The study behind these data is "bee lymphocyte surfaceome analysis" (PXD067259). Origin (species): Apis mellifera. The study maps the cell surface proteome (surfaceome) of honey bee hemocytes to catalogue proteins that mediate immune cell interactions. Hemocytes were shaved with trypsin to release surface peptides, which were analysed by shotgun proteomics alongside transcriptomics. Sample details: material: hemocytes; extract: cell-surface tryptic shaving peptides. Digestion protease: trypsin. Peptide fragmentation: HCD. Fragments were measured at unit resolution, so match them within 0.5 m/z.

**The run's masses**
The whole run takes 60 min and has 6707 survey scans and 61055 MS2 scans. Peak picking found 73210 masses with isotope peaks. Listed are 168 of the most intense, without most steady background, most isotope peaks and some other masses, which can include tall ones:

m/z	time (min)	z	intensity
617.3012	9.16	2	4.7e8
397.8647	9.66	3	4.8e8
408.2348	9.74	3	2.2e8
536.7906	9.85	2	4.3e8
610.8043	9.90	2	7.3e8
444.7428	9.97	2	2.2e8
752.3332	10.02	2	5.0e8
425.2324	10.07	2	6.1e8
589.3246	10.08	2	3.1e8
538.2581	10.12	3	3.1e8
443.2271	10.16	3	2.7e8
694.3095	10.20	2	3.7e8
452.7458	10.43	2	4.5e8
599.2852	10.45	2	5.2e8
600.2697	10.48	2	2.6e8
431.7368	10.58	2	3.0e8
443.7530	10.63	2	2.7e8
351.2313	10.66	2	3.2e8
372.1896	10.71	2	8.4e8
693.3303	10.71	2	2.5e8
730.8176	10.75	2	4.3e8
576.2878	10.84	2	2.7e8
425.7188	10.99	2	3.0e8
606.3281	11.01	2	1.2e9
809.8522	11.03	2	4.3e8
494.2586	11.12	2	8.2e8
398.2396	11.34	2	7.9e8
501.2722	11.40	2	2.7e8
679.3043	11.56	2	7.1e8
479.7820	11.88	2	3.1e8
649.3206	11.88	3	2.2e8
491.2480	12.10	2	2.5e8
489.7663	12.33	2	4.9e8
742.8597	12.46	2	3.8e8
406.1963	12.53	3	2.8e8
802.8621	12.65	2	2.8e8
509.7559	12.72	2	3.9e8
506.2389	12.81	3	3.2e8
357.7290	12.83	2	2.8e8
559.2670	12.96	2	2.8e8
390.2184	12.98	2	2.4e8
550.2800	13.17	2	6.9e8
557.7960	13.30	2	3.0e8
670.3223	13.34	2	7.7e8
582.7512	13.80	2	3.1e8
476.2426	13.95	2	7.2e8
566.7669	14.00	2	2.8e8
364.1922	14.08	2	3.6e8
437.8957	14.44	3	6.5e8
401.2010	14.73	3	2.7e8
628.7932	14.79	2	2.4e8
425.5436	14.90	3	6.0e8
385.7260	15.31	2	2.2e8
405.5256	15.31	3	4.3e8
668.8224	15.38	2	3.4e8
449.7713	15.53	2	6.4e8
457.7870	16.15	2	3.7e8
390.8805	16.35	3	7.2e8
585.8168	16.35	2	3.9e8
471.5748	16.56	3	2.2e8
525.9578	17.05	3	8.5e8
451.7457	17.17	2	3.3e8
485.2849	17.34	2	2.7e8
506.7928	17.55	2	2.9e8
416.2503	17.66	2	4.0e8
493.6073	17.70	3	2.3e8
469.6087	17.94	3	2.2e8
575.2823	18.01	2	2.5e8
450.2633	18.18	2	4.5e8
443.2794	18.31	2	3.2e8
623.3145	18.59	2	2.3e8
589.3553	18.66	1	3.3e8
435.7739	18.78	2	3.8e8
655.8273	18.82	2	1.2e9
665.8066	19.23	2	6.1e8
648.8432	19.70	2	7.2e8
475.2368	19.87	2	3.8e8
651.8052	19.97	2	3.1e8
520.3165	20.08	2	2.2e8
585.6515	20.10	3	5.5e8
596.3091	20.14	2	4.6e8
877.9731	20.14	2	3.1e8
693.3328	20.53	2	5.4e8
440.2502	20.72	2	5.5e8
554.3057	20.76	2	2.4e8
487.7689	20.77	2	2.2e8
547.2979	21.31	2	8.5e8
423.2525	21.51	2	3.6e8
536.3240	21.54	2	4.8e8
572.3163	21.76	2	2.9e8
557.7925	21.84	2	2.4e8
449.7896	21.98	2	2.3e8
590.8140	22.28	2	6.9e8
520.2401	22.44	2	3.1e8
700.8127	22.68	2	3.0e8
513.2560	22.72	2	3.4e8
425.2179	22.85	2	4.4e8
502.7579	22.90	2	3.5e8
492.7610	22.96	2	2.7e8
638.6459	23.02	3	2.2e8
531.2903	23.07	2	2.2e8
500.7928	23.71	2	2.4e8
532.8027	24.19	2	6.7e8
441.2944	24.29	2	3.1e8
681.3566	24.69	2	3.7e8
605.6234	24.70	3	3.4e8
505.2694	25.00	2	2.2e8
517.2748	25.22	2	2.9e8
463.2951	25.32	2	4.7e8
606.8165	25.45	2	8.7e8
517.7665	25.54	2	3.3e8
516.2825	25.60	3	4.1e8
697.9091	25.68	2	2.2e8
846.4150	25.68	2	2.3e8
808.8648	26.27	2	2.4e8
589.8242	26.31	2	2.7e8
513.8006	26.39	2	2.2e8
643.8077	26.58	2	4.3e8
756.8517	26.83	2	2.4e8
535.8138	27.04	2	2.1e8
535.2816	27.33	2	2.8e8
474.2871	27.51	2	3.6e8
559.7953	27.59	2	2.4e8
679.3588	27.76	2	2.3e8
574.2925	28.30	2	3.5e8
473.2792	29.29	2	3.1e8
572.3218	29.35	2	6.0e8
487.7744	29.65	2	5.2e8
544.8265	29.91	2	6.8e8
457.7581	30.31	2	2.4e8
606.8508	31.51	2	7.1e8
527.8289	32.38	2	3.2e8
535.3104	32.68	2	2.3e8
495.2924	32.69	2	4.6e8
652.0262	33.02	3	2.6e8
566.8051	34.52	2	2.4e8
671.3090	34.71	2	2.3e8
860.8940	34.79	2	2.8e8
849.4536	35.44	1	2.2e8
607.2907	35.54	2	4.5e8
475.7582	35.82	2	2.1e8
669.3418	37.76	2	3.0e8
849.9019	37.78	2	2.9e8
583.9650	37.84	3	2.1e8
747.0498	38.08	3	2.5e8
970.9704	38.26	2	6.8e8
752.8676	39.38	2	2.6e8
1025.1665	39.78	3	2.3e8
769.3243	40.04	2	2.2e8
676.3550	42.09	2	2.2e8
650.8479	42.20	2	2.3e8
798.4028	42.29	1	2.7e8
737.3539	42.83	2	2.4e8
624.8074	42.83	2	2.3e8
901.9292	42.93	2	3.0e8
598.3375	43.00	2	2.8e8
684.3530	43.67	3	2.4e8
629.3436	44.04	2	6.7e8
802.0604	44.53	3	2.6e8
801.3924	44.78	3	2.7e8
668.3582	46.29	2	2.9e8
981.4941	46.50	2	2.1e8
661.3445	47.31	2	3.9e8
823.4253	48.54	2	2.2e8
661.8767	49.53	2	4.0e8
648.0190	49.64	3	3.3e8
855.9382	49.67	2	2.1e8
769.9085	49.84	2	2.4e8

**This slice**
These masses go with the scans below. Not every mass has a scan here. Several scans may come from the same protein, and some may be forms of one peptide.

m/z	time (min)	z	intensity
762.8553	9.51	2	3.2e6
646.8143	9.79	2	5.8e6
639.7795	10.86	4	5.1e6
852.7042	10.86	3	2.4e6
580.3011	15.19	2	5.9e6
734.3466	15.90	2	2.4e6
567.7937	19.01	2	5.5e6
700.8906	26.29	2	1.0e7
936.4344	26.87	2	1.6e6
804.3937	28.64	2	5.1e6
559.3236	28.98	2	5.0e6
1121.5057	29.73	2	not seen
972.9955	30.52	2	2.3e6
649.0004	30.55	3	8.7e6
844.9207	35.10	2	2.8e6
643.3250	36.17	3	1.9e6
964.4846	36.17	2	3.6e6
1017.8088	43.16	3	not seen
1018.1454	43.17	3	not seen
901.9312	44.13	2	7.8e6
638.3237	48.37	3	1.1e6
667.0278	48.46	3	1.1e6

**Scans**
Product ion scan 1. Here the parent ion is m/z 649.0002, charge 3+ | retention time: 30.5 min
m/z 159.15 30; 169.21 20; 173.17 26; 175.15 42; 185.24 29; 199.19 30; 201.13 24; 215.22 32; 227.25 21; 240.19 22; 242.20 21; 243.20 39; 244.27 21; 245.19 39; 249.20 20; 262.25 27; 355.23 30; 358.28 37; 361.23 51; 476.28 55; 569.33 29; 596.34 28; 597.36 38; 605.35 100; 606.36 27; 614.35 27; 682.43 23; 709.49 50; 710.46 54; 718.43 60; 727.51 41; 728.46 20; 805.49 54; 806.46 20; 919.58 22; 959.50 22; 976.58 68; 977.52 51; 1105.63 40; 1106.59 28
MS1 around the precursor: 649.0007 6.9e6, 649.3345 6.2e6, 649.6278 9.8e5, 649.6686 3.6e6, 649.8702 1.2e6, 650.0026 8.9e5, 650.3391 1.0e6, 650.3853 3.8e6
Rank 1: QKDELIIEGNSLEDVSR
Conf.: very strong
Fragment annotation: y1 = 175.15; b2-NH3 = 240.19; y2-NH3 = 245.19; y2 = 262.25; y3 = 361.23; y4 = 476.28; b5-H2O = 596.34; b5-NH3 = 597.36; y5 = 605.35; y5 isotope = 606.36; b5 or b11(2+) = 614.35; b6-H2O = 709.49; b6-NH3 = 710.46; y6 = 718.43; b6 = 727.51; b6 isotope = 728.46; y7 = 805.49; y7 isotope = 806.46; y8 = 919.58; y9-NH3 = 959.50; y9 = 976.58; y9 isotope = 977.52; y10 = 1105.63; y10 isotope = 1106.59

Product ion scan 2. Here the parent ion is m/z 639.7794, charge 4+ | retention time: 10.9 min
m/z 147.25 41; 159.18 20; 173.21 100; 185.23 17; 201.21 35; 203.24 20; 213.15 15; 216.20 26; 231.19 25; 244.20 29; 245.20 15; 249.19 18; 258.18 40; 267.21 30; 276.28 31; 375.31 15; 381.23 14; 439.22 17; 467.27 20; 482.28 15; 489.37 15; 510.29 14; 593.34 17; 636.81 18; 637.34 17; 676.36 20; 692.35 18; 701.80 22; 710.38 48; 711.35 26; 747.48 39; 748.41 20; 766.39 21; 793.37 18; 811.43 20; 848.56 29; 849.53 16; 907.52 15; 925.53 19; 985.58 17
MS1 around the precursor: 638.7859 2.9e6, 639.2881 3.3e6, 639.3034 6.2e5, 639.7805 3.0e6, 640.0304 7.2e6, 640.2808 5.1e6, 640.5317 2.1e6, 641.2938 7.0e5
Rank 1: SIEHGGETNTEESAEHTEENVEK
Conf.: very strong
Fragment annotation: y1 = 147.25; a2 = 173.21; b2 = 201.21; y2 = 276.28; y3 = 375.31; b4 = 467.27; y4 = 489.37; y10(2+) = 593.34; y11(2+) = 636.81; b7-H2O or y12-H2O(2+) = 692.35; y12(2+) = 701.80; b7 = 710.38; b7 isotope = 711.35; y6 = 747.48; y6 isotope = 748.41; b8-H2O = 793.37; b8 = 811.43; y7 = 848.56; y7 isotope = 849.53; b9-H2O = 907.52; b9 = 925.53; y8 = 985.58

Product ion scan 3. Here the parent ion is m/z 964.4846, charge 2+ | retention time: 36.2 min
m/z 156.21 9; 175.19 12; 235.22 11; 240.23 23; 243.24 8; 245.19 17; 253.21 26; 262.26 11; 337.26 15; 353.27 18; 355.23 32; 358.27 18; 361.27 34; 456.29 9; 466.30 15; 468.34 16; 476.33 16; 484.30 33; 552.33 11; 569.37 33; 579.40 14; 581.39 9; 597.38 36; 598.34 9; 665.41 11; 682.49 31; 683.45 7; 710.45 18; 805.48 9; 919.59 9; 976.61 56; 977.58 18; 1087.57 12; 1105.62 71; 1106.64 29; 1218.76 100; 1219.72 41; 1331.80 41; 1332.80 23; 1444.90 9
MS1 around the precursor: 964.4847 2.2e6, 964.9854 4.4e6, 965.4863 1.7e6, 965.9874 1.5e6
Compared with scan 1, this peptide measures about 17.02 Da lighter. Recurring here: scan 1's y1, y2, y3, y4, y7, y8, y9 and y10. Moved by the same mass: that scan's b6 to 710.45.
Rank 1: (-17.03)-QKDELIIEGNSLEDVSR
Conf.: very strong
Fragment annotation: y1 = 175.19; b2 = 240.23; y2-NH3 = 245.19; y2 = 262.26; b3-H2O = 337.26; b3 = 355.23; y3 = 361.27; a4 = 456.29; b4-H2O = 466.30; y4 = 476.33; b4 = 484.30; a5 = 569.37; b5-H2O = 579.40; b5 = 597.38; b5 isotope = 598.34; a6 = 682.49; b6 = 710.45; y7 = 805.48; y8 = 919.59; y9 = 976.61; y9 isotope = 977.58; y10-H2O = 1087.57; y10 = 1105.62; y11 = 1218.76; y11 isotope = 1219.72; y12 = 1331.80; y12 isotope = 1332.80; y13 = 1444.90

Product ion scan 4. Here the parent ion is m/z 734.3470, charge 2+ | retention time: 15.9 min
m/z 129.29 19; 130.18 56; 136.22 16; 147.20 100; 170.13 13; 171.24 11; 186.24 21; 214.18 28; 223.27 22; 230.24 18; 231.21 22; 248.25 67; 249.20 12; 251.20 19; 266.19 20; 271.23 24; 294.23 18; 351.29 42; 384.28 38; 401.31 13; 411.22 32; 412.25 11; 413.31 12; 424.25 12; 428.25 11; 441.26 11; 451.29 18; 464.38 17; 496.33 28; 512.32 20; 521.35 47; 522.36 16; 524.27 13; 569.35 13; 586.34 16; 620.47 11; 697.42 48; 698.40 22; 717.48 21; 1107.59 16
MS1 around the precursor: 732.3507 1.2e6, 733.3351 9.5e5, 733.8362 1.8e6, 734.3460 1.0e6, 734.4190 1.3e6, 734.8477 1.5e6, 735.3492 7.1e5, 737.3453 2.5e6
Rank 1: no peptide assigned

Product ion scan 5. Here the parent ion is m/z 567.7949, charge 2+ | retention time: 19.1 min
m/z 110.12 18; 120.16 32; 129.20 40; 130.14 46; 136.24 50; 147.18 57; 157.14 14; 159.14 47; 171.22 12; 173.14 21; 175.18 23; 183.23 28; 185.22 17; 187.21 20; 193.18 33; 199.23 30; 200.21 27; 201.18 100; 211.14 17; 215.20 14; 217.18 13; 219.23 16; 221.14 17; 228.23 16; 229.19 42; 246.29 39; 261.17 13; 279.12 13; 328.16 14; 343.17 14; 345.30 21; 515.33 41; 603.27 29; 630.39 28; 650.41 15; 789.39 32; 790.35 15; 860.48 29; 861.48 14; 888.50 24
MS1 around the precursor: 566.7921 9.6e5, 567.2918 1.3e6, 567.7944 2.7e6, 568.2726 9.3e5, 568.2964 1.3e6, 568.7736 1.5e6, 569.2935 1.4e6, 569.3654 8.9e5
Rank 1: not identified

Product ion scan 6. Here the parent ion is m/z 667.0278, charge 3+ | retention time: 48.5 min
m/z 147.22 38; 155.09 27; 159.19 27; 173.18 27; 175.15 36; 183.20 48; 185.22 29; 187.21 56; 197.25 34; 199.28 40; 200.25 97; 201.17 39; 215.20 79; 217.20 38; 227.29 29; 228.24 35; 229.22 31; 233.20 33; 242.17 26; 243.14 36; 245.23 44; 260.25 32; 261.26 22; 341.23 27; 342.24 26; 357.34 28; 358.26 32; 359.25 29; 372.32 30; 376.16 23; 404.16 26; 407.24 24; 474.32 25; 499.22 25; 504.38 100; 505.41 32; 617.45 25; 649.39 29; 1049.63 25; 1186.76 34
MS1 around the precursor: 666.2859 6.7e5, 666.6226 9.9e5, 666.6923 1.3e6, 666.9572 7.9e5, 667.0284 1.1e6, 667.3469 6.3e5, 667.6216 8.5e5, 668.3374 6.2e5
Rank 1: FYKFDGWLLNIENVIK
Conf.: weak
Fragment annotation: y1 = 147.22; W immonium = 159.19; y2-H2O = 242.17; y2 = 260.25; y3-H2O = 341.23; y6(2+) = 358.26

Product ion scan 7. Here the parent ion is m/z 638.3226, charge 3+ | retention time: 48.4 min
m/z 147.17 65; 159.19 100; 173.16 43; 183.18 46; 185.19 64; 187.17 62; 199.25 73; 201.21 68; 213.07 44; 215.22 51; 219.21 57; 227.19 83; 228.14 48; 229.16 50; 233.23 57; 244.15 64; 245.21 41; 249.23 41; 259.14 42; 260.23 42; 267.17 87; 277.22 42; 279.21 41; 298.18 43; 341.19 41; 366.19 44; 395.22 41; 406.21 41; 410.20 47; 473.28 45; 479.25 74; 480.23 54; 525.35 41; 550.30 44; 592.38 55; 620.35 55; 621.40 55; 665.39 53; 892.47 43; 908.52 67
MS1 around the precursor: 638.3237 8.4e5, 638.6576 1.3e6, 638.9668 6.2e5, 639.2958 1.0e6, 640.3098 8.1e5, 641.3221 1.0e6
Rank 1: NNHLIADNLGWFEELK
Conf.: very strong
Fragment annotation: y1 = 147.17; W immonium = 159.19; a2 = 201.21; b2 = 229.16; y2 = 260.23; b3 = 366.19; b4 = 479.25; b5 = 592.38; y5 = 665.39; b8 = 892.47; y7 = 908.52

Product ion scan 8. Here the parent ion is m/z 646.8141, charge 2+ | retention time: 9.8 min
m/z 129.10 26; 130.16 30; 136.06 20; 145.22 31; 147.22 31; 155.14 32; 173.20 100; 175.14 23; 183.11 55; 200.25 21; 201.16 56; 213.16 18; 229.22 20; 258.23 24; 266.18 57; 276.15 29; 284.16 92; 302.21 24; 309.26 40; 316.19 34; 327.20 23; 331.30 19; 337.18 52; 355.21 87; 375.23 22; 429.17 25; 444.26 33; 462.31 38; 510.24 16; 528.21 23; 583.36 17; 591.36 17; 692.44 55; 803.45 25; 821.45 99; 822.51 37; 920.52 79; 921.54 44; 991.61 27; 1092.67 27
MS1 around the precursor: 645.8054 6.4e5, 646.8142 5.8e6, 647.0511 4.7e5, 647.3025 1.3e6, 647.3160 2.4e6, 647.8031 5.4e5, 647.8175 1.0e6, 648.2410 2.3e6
Rank 1: EATAVETESVEK
Conf.: very strong
Fragment annotation: y1-H2O = 129.10; y1-NH3 = 130.16; y1 = 147.22; a2 = 173.20; b2-H2O = 183.11; b2 = 201.16; y2-H2O = 258.23; y2 = 276.15; b3-H2O = 284.16; b3 = 302.21; b4-H2O = 355.21; y3 = 375.23; y4 = 462.31; b6-H2O = 583.36; y5 = 591.36; y6 = 692.44; y7-H2O or a8 = 803.45; y7 = 821.45; y7 isotope = 822.51; y8 = 920.52; y8 isotope = 921.54; y9 = 991.61; y10 = 1092.67

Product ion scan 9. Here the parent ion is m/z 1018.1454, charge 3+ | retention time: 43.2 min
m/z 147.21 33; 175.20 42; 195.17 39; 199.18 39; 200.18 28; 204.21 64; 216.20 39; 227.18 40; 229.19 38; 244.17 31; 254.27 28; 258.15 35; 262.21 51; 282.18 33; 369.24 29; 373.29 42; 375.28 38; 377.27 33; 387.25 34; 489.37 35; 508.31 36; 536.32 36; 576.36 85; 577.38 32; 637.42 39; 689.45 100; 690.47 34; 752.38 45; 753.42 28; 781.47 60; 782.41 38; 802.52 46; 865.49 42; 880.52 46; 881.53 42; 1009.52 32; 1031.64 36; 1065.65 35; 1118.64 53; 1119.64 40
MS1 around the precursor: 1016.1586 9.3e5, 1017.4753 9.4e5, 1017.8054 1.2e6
Rank 1: GHSLIDSAVESQYESSNESNDILSNISR via the M+1 peak
Conf.: very strong
Fragment annotation: y1 = 175.20; b2 = 195.17; a3 = 254.27; y2 = 262.21; b3 = 282.18; y3 = 375.28; b4-H2O = 377.27; y4 = 489.37; b5 = 508.31; y5 = 576.36; y5 isotope = 577.38; y6 = 689.45; y6 isotope = 690.47; b8 = 781.47; b8 isotope = 782.41; y7 = 802.52; b9 = 880.52; b10 = 1009.52; y9 = 1031.64; y10 = 1118.64; y10 isotope = 1119.64

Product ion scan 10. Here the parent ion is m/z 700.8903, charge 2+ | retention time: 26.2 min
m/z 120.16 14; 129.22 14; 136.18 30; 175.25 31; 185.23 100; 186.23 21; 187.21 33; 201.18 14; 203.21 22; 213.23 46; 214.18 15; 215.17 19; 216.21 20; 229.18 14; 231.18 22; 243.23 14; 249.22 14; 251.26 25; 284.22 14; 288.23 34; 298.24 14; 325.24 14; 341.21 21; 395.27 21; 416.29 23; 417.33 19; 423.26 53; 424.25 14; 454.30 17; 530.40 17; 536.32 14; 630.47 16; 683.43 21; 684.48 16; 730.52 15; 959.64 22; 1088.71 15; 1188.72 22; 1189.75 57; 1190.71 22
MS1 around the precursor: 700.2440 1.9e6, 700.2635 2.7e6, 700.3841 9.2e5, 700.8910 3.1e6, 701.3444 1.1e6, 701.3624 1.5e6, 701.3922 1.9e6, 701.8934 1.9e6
Rank 1: VITENNTVIEIR
Conf.: very strong
Fragment annotation: y1 = 175.25; a2 = 185.23; b2 = 213.23; y2 = 288.23; y3 = 417.33; y4 = 530.40; y6 = 730.52; y10 = 1188.72

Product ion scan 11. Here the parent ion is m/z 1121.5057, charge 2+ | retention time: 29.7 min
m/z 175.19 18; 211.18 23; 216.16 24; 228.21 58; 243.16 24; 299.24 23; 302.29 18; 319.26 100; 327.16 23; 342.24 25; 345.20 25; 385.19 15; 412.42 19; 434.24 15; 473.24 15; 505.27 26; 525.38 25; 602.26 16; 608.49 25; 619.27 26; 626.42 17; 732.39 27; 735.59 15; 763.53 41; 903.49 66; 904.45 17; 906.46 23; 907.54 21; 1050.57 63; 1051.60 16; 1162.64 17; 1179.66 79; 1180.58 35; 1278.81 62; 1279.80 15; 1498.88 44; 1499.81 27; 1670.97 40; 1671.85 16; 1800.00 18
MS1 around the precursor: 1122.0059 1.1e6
Rank 1: VQNTEGDGYVEFGNLNADSGR
Conf.: very strong
Fragment annotation: y1 = 175.19; b2-NH3 = 211.18; b2 = 228.21; y3-NH3 = 302.29; y3 = 319.26; b3 = 342.24; y4 = 434.24; y5 = 505.27; y6-NH3 = 602.26; y6 = 619.27; y7 = 732.39; y9 = 903.49; y9 isotope = 904.45; y10 = 1050.57; y10 isotope = 1051.60; y11-NH3 = 1162.64; y11 = 1179.66; y11 isotope = 1180.58; y12 = 1278.81; y12 isotope = 1279.80; y14 = 1498.88; y14 isotope = 1499.81; y16 = 1670.97; y16 isotope = 1671.85; y17 = 1800.00

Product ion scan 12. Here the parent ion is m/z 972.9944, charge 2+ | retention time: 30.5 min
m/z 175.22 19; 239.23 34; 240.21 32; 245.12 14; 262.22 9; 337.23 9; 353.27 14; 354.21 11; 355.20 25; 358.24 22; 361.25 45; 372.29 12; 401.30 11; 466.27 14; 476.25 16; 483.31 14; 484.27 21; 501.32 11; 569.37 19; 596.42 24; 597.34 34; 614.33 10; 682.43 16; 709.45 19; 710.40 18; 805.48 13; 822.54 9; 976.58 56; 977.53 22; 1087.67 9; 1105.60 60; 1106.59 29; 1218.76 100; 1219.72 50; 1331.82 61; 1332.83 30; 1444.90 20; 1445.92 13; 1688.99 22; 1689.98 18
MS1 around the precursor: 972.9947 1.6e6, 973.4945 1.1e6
The same neutral mass as scan 1, in a different charge state and at about the same time. The peaks in common include that scan's y1, y2, y3, y4, y7, y9 and y10.
Rank 1: QKDELIIEGNSLEDVSR
Conf.: very strong
Fragment annotation: y1 = 175.22; b2-H2O = 239.23; y2-NH3 = 245.12; y2 = 262.22; b3-NH3 = 355.20; y3 = 361.25; b3 = 372.29; y4 = 476.25; b4-H2O = 483.31; b4-NH3 = 484.27; b4 = 501.32; b5-H2O = 596.42; b5-NH3 = 597.34; b5 = 614.33; b6-H2O = 709.45; y7 = 805.48; b7-H2O = 822.54; y9 = 976.58; y9 isotope = 977.53; y10-H2O = 1087.67; y10 = 1105.60; y10 isotope = 1106.59; y11 = 1218.76; y11 isotope = 1219.72; y12 = 1331.82; y12 isotope = 1332.83; y13 = 1444.90; y13 isotope = 1445.92; y15 = 1688.99; y15 isotope = 1689.98

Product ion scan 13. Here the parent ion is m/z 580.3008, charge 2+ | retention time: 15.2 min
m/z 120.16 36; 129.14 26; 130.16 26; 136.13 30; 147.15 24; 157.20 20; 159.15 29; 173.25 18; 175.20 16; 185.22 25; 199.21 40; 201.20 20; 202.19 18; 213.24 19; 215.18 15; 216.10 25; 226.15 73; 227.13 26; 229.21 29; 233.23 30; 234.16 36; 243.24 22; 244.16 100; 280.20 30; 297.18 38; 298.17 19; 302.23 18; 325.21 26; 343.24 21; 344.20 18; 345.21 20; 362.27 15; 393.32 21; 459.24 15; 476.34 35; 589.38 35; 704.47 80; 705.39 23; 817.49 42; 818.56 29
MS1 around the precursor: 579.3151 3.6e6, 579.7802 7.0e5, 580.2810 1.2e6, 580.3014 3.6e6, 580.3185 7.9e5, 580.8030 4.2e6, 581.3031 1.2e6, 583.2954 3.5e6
Rank 1: ENVIDLNQSK
Conf.: very strong
Fragment annotation: y1-H2O = 129.14; y1 = 147.15; a2 = 216.10; b2-H2O = 226.15; y2 = 234.16; b2 = 244.16; b3-H2O = 325.21; b3 = 343.24; y3-NH3 = 345.21; y3 = 362.27; y4-NH3 = 459.24; y4 = 476.34; y5 = 589.38; y6 = 704.47; y6 isotope = 705.39; y7 = 817.49; y7 isotope = 818.56

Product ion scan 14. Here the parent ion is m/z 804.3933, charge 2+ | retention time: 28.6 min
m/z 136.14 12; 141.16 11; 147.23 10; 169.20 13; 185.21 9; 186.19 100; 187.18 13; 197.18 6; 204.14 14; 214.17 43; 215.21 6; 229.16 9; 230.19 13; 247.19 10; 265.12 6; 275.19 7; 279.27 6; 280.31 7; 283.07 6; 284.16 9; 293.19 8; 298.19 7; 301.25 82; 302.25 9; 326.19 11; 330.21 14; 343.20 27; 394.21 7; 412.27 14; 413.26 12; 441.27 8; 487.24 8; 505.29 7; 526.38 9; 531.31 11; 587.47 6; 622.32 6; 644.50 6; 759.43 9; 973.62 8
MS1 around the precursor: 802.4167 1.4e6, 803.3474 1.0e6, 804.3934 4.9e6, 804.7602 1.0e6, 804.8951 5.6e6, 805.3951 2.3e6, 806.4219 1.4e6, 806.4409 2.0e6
Rank 1: NVEYETIDITEPGK
Conf.: very strong
Fragment annotation: Y immonium = 136.14; y1 = 147.23; a2 = 186.19; b2-NH3 = 197.18; y2 = 204.14; b2 = 214.17; y3-NH3 = 284.16; y3 = 301.25; b3-NH3 = 326.19; b3 = 343.20; y4-H2O = 412.27; y9(2+) = 487.24; y5 = 531.31; y6 = 644.50; y7 = 759.43; y9 = 973.62

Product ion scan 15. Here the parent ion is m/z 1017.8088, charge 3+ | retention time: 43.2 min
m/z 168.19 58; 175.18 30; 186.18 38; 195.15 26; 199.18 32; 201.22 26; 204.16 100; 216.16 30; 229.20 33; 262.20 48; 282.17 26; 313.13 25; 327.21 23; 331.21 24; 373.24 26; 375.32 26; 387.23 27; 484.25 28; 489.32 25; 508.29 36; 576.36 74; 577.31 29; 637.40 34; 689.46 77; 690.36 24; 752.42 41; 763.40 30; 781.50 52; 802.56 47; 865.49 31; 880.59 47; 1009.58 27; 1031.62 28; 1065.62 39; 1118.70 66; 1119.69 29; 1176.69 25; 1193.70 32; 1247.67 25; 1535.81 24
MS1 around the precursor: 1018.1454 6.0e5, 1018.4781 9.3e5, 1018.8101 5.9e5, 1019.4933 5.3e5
Rank 1: GHSLIDSAVESQYESSNESNDILSNISR
Conf.: very strong
Fragment annotation: y1 = 175.18; b2 = 195.15; y2 = 262.20; b3 = 282.17; y3 = 375.32; y4 = 489.32; b5 = 508.29; y5 = 576.36; y5 isotope = 577.31; y6 = 689.46; y6 isotope = 690.36; b8-H2O = 763.40; b8 = 781.50; y7 = 802.56; b9 = 880.59; b10 = 1009.58; y9 = 1031.62; y10 = 1118.70; y10 isotope = 1119.69; y11 = 1247.67; y14 = 1535.81

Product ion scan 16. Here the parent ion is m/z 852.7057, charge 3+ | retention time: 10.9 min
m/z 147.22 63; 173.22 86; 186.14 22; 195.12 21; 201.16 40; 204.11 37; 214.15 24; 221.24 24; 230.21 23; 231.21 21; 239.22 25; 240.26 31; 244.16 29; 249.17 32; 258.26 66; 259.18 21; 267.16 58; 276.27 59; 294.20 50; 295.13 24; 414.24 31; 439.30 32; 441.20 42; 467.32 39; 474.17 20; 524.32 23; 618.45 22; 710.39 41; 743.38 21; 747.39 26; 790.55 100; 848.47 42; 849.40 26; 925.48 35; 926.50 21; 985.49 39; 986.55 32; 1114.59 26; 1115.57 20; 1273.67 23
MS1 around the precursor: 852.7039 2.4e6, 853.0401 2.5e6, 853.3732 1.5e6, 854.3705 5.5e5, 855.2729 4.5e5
Same neutral mass as scan 2, in a different charge state and at about the same time. The peaks in common include that scan's b4, b7, b9, y1, y2, y6, y7 and y8.
Rank 1: SIEHGGETNTEESAEHTEENVEK
Conf.: very strong
Fragment annotation: y1 = 147.22; a2 = 173.22; b2 = 201.16; y2-H2O = 258.26; y2 = 276.27; a4 = 439.30; b4 = 467.32; b5 = 524.32; y5 = 618.45; b7 = 710.39; y20(3+) = 743.38; y6 = 747.39; y7 = 848.47; y7 isotope = 849.40; b9 = 925.48; b9 isotope = 926.50; y8 = 985.49; y9 = 1114.59; y9 isotope = 1115.57

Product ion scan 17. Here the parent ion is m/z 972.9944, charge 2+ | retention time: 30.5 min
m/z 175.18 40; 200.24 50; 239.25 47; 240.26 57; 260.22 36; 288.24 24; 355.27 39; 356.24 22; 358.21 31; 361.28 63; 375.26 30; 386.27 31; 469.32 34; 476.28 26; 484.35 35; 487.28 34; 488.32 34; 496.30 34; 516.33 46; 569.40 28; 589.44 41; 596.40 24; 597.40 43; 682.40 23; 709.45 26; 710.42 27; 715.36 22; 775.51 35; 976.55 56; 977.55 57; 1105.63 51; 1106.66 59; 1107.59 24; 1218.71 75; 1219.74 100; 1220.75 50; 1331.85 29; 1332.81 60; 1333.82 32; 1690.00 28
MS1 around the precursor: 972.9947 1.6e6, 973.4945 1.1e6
Same precursor as scan 12 and at about the same time. The peaks in common include scan 12's y1, y3, y4, y9, y10, y11 and y12.
Rank 1: QKDELIIEGNSLEDVSR
Conf.: strong
Fragment annotation: y1 = 175.18; b2-H2O = 239.25; b2-NH3 = 240.26; b3-NH3 = 355.27; y3 = 361.28; y4 = 476.28; b4-NH3 = 484.35; b5-H2O = 596.40; b5-NH3 = 597.40; b6-H2O = 709.45; b6-NH3 = 710.42; y9 = 976.55; y10 = 1105.63; y11 = 1218.71; y12 = 1331.85

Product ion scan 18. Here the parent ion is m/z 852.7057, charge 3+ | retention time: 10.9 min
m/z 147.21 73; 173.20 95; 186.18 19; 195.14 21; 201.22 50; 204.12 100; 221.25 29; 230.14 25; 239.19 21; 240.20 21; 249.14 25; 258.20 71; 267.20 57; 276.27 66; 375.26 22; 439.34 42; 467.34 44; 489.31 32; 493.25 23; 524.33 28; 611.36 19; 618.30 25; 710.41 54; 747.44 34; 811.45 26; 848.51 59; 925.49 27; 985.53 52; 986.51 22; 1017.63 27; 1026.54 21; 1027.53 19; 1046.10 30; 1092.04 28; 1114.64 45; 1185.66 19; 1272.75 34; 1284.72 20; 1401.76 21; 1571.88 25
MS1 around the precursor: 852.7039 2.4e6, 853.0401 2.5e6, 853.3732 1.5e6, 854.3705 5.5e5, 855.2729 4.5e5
Same precursor as scan 16 and at about the same time. The peaks in common include scan 16's b9, y1, y2, y5, y6, y7, y8 and y9.
Rank 1: SIEHGGETNTEESAEHTEENVEK
Conf.: very strong
Fragment annotation: y1 = 147.21; a2 = 173.20; b2 = 201.22; y2-H2O = 258.20; y2 = 276.27; y3 = 375.26; a4 = 439.34; b4 = 467.34; y4 = 489.31; y8(2+) = 493.25; b5 = 524.33; y5 = 618.30; b7 = 710.41; y6 = 747.44; b8 = 811.45; y7 = 848.51; b9 = 925.49; y8 = 985.53; y8 isotope = 986.51; b10 = 1026.54; y9 = 1114.64; y10 = 1185.66; y11 = 1272.75; b12 = 1284.72; y12 = 1401.76; b15 = 1571.88

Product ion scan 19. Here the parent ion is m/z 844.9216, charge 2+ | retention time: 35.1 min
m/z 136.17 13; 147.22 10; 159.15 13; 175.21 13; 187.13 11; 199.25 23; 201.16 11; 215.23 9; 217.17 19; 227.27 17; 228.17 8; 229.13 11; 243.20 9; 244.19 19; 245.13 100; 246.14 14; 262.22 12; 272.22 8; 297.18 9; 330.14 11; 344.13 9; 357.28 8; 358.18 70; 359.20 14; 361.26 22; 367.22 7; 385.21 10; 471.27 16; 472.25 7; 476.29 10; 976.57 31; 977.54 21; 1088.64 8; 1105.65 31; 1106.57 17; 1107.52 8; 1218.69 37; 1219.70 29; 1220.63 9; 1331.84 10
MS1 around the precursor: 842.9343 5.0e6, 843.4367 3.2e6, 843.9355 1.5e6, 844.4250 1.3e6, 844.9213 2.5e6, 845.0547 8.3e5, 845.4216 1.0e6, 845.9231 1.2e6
Against scan 12, this peptide measures about 256.15 Da lighter. Recurring here: scan 12's y1, y2, y3, y4, y9, y10, y11 and y12. Shifted by that mass: scan 12's b4 to 245.13 (b2 here), b5 to 358.18 (b3 here).
Rank 1: DELIIEGNSLEDVSR
Conf.: very strong
Fragment annotation: y1 = 175.21; a2 = 217.17; b2-H2O = 227.27; y2-H2O = 244.19; b2 = 245.13; y2 = 262.22; a3 = 330.14; b3 = 358.18; b3 isotope = 359.20; y3 = 361.26; b4 = 471.27; y4 = 476.29; y9 = 976.57; y9 isotope = 977.54; y10-NH3 = 1088.64; y10 = 1105.65; y10 isotope = 1106.57; y11 = 1218.69; y11 isotope = 1219.70; y12 = 1331.84

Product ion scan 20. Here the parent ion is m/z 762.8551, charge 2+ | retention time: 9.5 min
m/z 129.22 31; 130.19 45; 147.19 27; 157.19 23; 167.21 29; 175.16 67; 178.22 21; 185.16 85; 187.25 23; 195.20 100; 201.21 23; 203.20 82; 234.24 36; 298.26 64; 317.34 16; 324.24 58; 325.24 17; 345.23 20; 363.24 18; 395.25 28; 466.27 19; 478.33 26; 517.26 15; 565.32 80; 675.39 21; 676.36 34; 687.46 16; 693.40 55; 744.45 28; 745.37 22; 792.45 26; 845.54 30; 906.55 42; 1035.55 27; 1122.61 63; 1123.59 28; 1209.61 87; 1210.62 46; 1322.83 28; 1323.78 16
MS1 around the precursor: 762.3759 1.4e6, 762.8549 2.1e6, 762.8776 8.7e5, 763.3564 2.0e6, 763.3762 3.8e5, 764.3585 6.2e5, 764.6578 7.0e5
Rank 1: TTLSSENVQSDESK
Conf.: very strong
Fragment annotation: y1-H2O = 129.22; y1-NH3 = 130.19; y1 = 147.19; a2 = 175.16; b2-H2O = 185.16; b2 = 203.20; y2 = 234.24; b3-H2O = 298.26; y3-H2O = 345.23; y3 = 363.24; y4 = 478.33; y5 = 565.32; y6-H2O = 675.39; y6-NH3 = 676.36; y6 = 693.40; y7 = 792.45; y8 = 906.55; y9 = 1035.55; y10 = 1122.61; y10 isotope = 1123.59; y11 = 1209.61; y11 isotope = 1210.62; y12 = 1322.83; y12 isotope = 1323.78

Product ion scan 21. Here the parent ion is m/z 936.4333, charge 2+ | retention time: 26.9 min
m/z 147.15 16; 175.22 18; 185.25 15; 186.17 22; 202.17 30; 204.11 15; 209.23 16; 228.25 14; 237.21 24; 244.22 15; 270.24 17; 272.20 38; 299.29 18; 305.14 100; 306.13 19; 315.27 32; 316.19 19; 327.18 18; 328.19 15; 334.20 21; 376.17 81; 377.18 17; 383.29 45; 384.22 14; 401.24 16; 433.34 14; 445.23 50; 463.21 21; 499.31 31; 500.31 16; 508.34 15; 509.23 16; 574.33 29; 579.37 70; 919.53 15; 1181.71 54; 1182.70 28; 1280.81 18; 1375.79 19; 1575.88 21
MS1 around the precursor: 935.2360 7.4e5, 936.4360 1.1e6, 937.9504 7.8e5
Rank 1: (+42.01)-MMASEVGSTNNEPVHVK
Conf.: very strong
Fragment annotation: y1 = 147.15; y2-H2O = 228.25; b2 = 305.14; b3 = 376.17; b3 isotope = 377.18; y3 = 383.29; y3 isotope = 384.22; b4-H2O = 445.23; b4 = 463.21; b5-H2O = 574.33; y5 = 579.37; y8-NH3 = 919.53; y11 = 1181.71; y11 isotope = 1182.70; y12 = 1280.81

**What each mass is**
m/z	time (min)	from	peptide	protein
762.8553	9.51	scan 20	TTLSSENVQSDESK	SH3 domain-binding glutamic acid-rich protein homolog isoform X1 (A0A7M7TFY2)
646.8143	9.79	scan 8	EATAVETESVEK	SH3 domain-binding glutamic acid-rich protein homolog isoform X1 (A0A7M7TFY2)
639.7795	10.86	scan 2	SIEHGGETNTEESAEHTEENVEK	SH3 domain-binding glutamic acid-rich protein homolog isoform X1 (A0A7M7TFY2)
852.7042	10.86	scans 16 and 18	SIEHGGETNTEESAEHTEENVEK	SH3 domain-binding glutamic acid-rich protein homolog isoform X1 (A0A7M7TFY2)
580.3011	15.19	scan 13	ENVIDLNQSK	SH3 domain-binding glutamic acid-rich protein homolog isoform X1 (A0A7M7TFY2)
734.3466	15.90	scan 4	not assigned	-
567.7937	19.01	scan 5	not assigned	-
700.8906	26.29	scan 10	VITENNTVIEIR	Large ribosomal subunit protein uL6 (A0A7M7R987)
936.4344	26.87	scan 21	(+42.01)-MMASEVGSTNNEPVHVK	Solute carrier family 12 member 9 (A0A7M7IJQ4)
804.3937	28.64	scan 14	NVEYETIDITEPGK	SH3 domain-binding glutamic acid-rich protein homolog isoform X1 (A0A7M7TFY2)
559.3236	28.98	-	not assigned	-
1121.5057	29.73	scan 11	VQNTEGDGYVEFGNLNADSGR	Solute carrier family 12 member 9 (A0A7M7IJQ4)
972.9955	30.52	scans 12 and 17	QKDELIIEGNSLEDVSR	Large ribosomal subunit protein uL6 (A0A7M7R987)
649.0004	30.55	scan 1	QKDELIIEGNSLEDVSR	Large ribosomal subunit protein uL6 (A0A7M7R987)
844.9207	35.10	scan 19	DELIIEGNSLEDVSR	Large ribosomal subunit protein uL6 (A0A7M7R987)
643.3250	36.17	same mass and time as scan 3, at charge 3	(-17.03)-QKDELIIEGNSLEDVSR	Large ribosomal subunit protein uL6 (A0A7M7R987)
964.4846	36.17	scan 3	(-17.03)-QKDELIIEGNSLEDVSR	Large ribosomal subunit protein uL6 (A0A7M7R987)
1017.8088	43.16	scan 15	GHSLIDSAVESQYESSNESNDILSNISR	Solute carrier family 12 member 9 (A0A7M7IJQ4)
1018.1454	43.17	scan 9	GHSLIDSAVESQYESSNESNDILSNISR via the M+1 peak	Solute carrier family 12 member 9 (A0A7M7IJQ4)
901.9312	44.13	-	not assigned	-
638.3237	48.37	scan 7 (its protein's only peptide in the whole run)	NNHLIADNLGWFEELK	Uncharacterized protein C24H6.02c (A0A7M7GSR7) (rests on one peptide)
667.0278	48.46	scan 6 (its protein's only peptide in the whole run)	FYKFDGWLLNIENVIK (uncertain)	Cytosolic endo-beta-N-acetylglucosaminidase isoform X1 (A0A7M7GKV6), if the peptide is right (rests on one peptide)

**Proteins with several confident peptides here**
- Scans 1, 3, 10, 12, 17 and 19: 3 peptides of Large ribosomal subunit protein uL6 (551107, A0A7M7R987). These scans cover residues 102-113 and 138-154 of its 190 residues.
- Scans 2, 8, 13, 14, 16, 18 and 20: 5 peptides of SH3 domain-binding glutamic acid-rich protein homolog isoform X1 (551916, A0A7M7TFY2). These scans cover residues 31-44, 104-113, 131-142 and 144-180 of its 192 residues.
- Scans 9, 11, 15 and 21: 3 peptides of Solute carrier family 12 member 9 (411661, A0A7M7IJQ4). These scans cover residues 1-17, 44-64 and 852-879 of its 949 residues.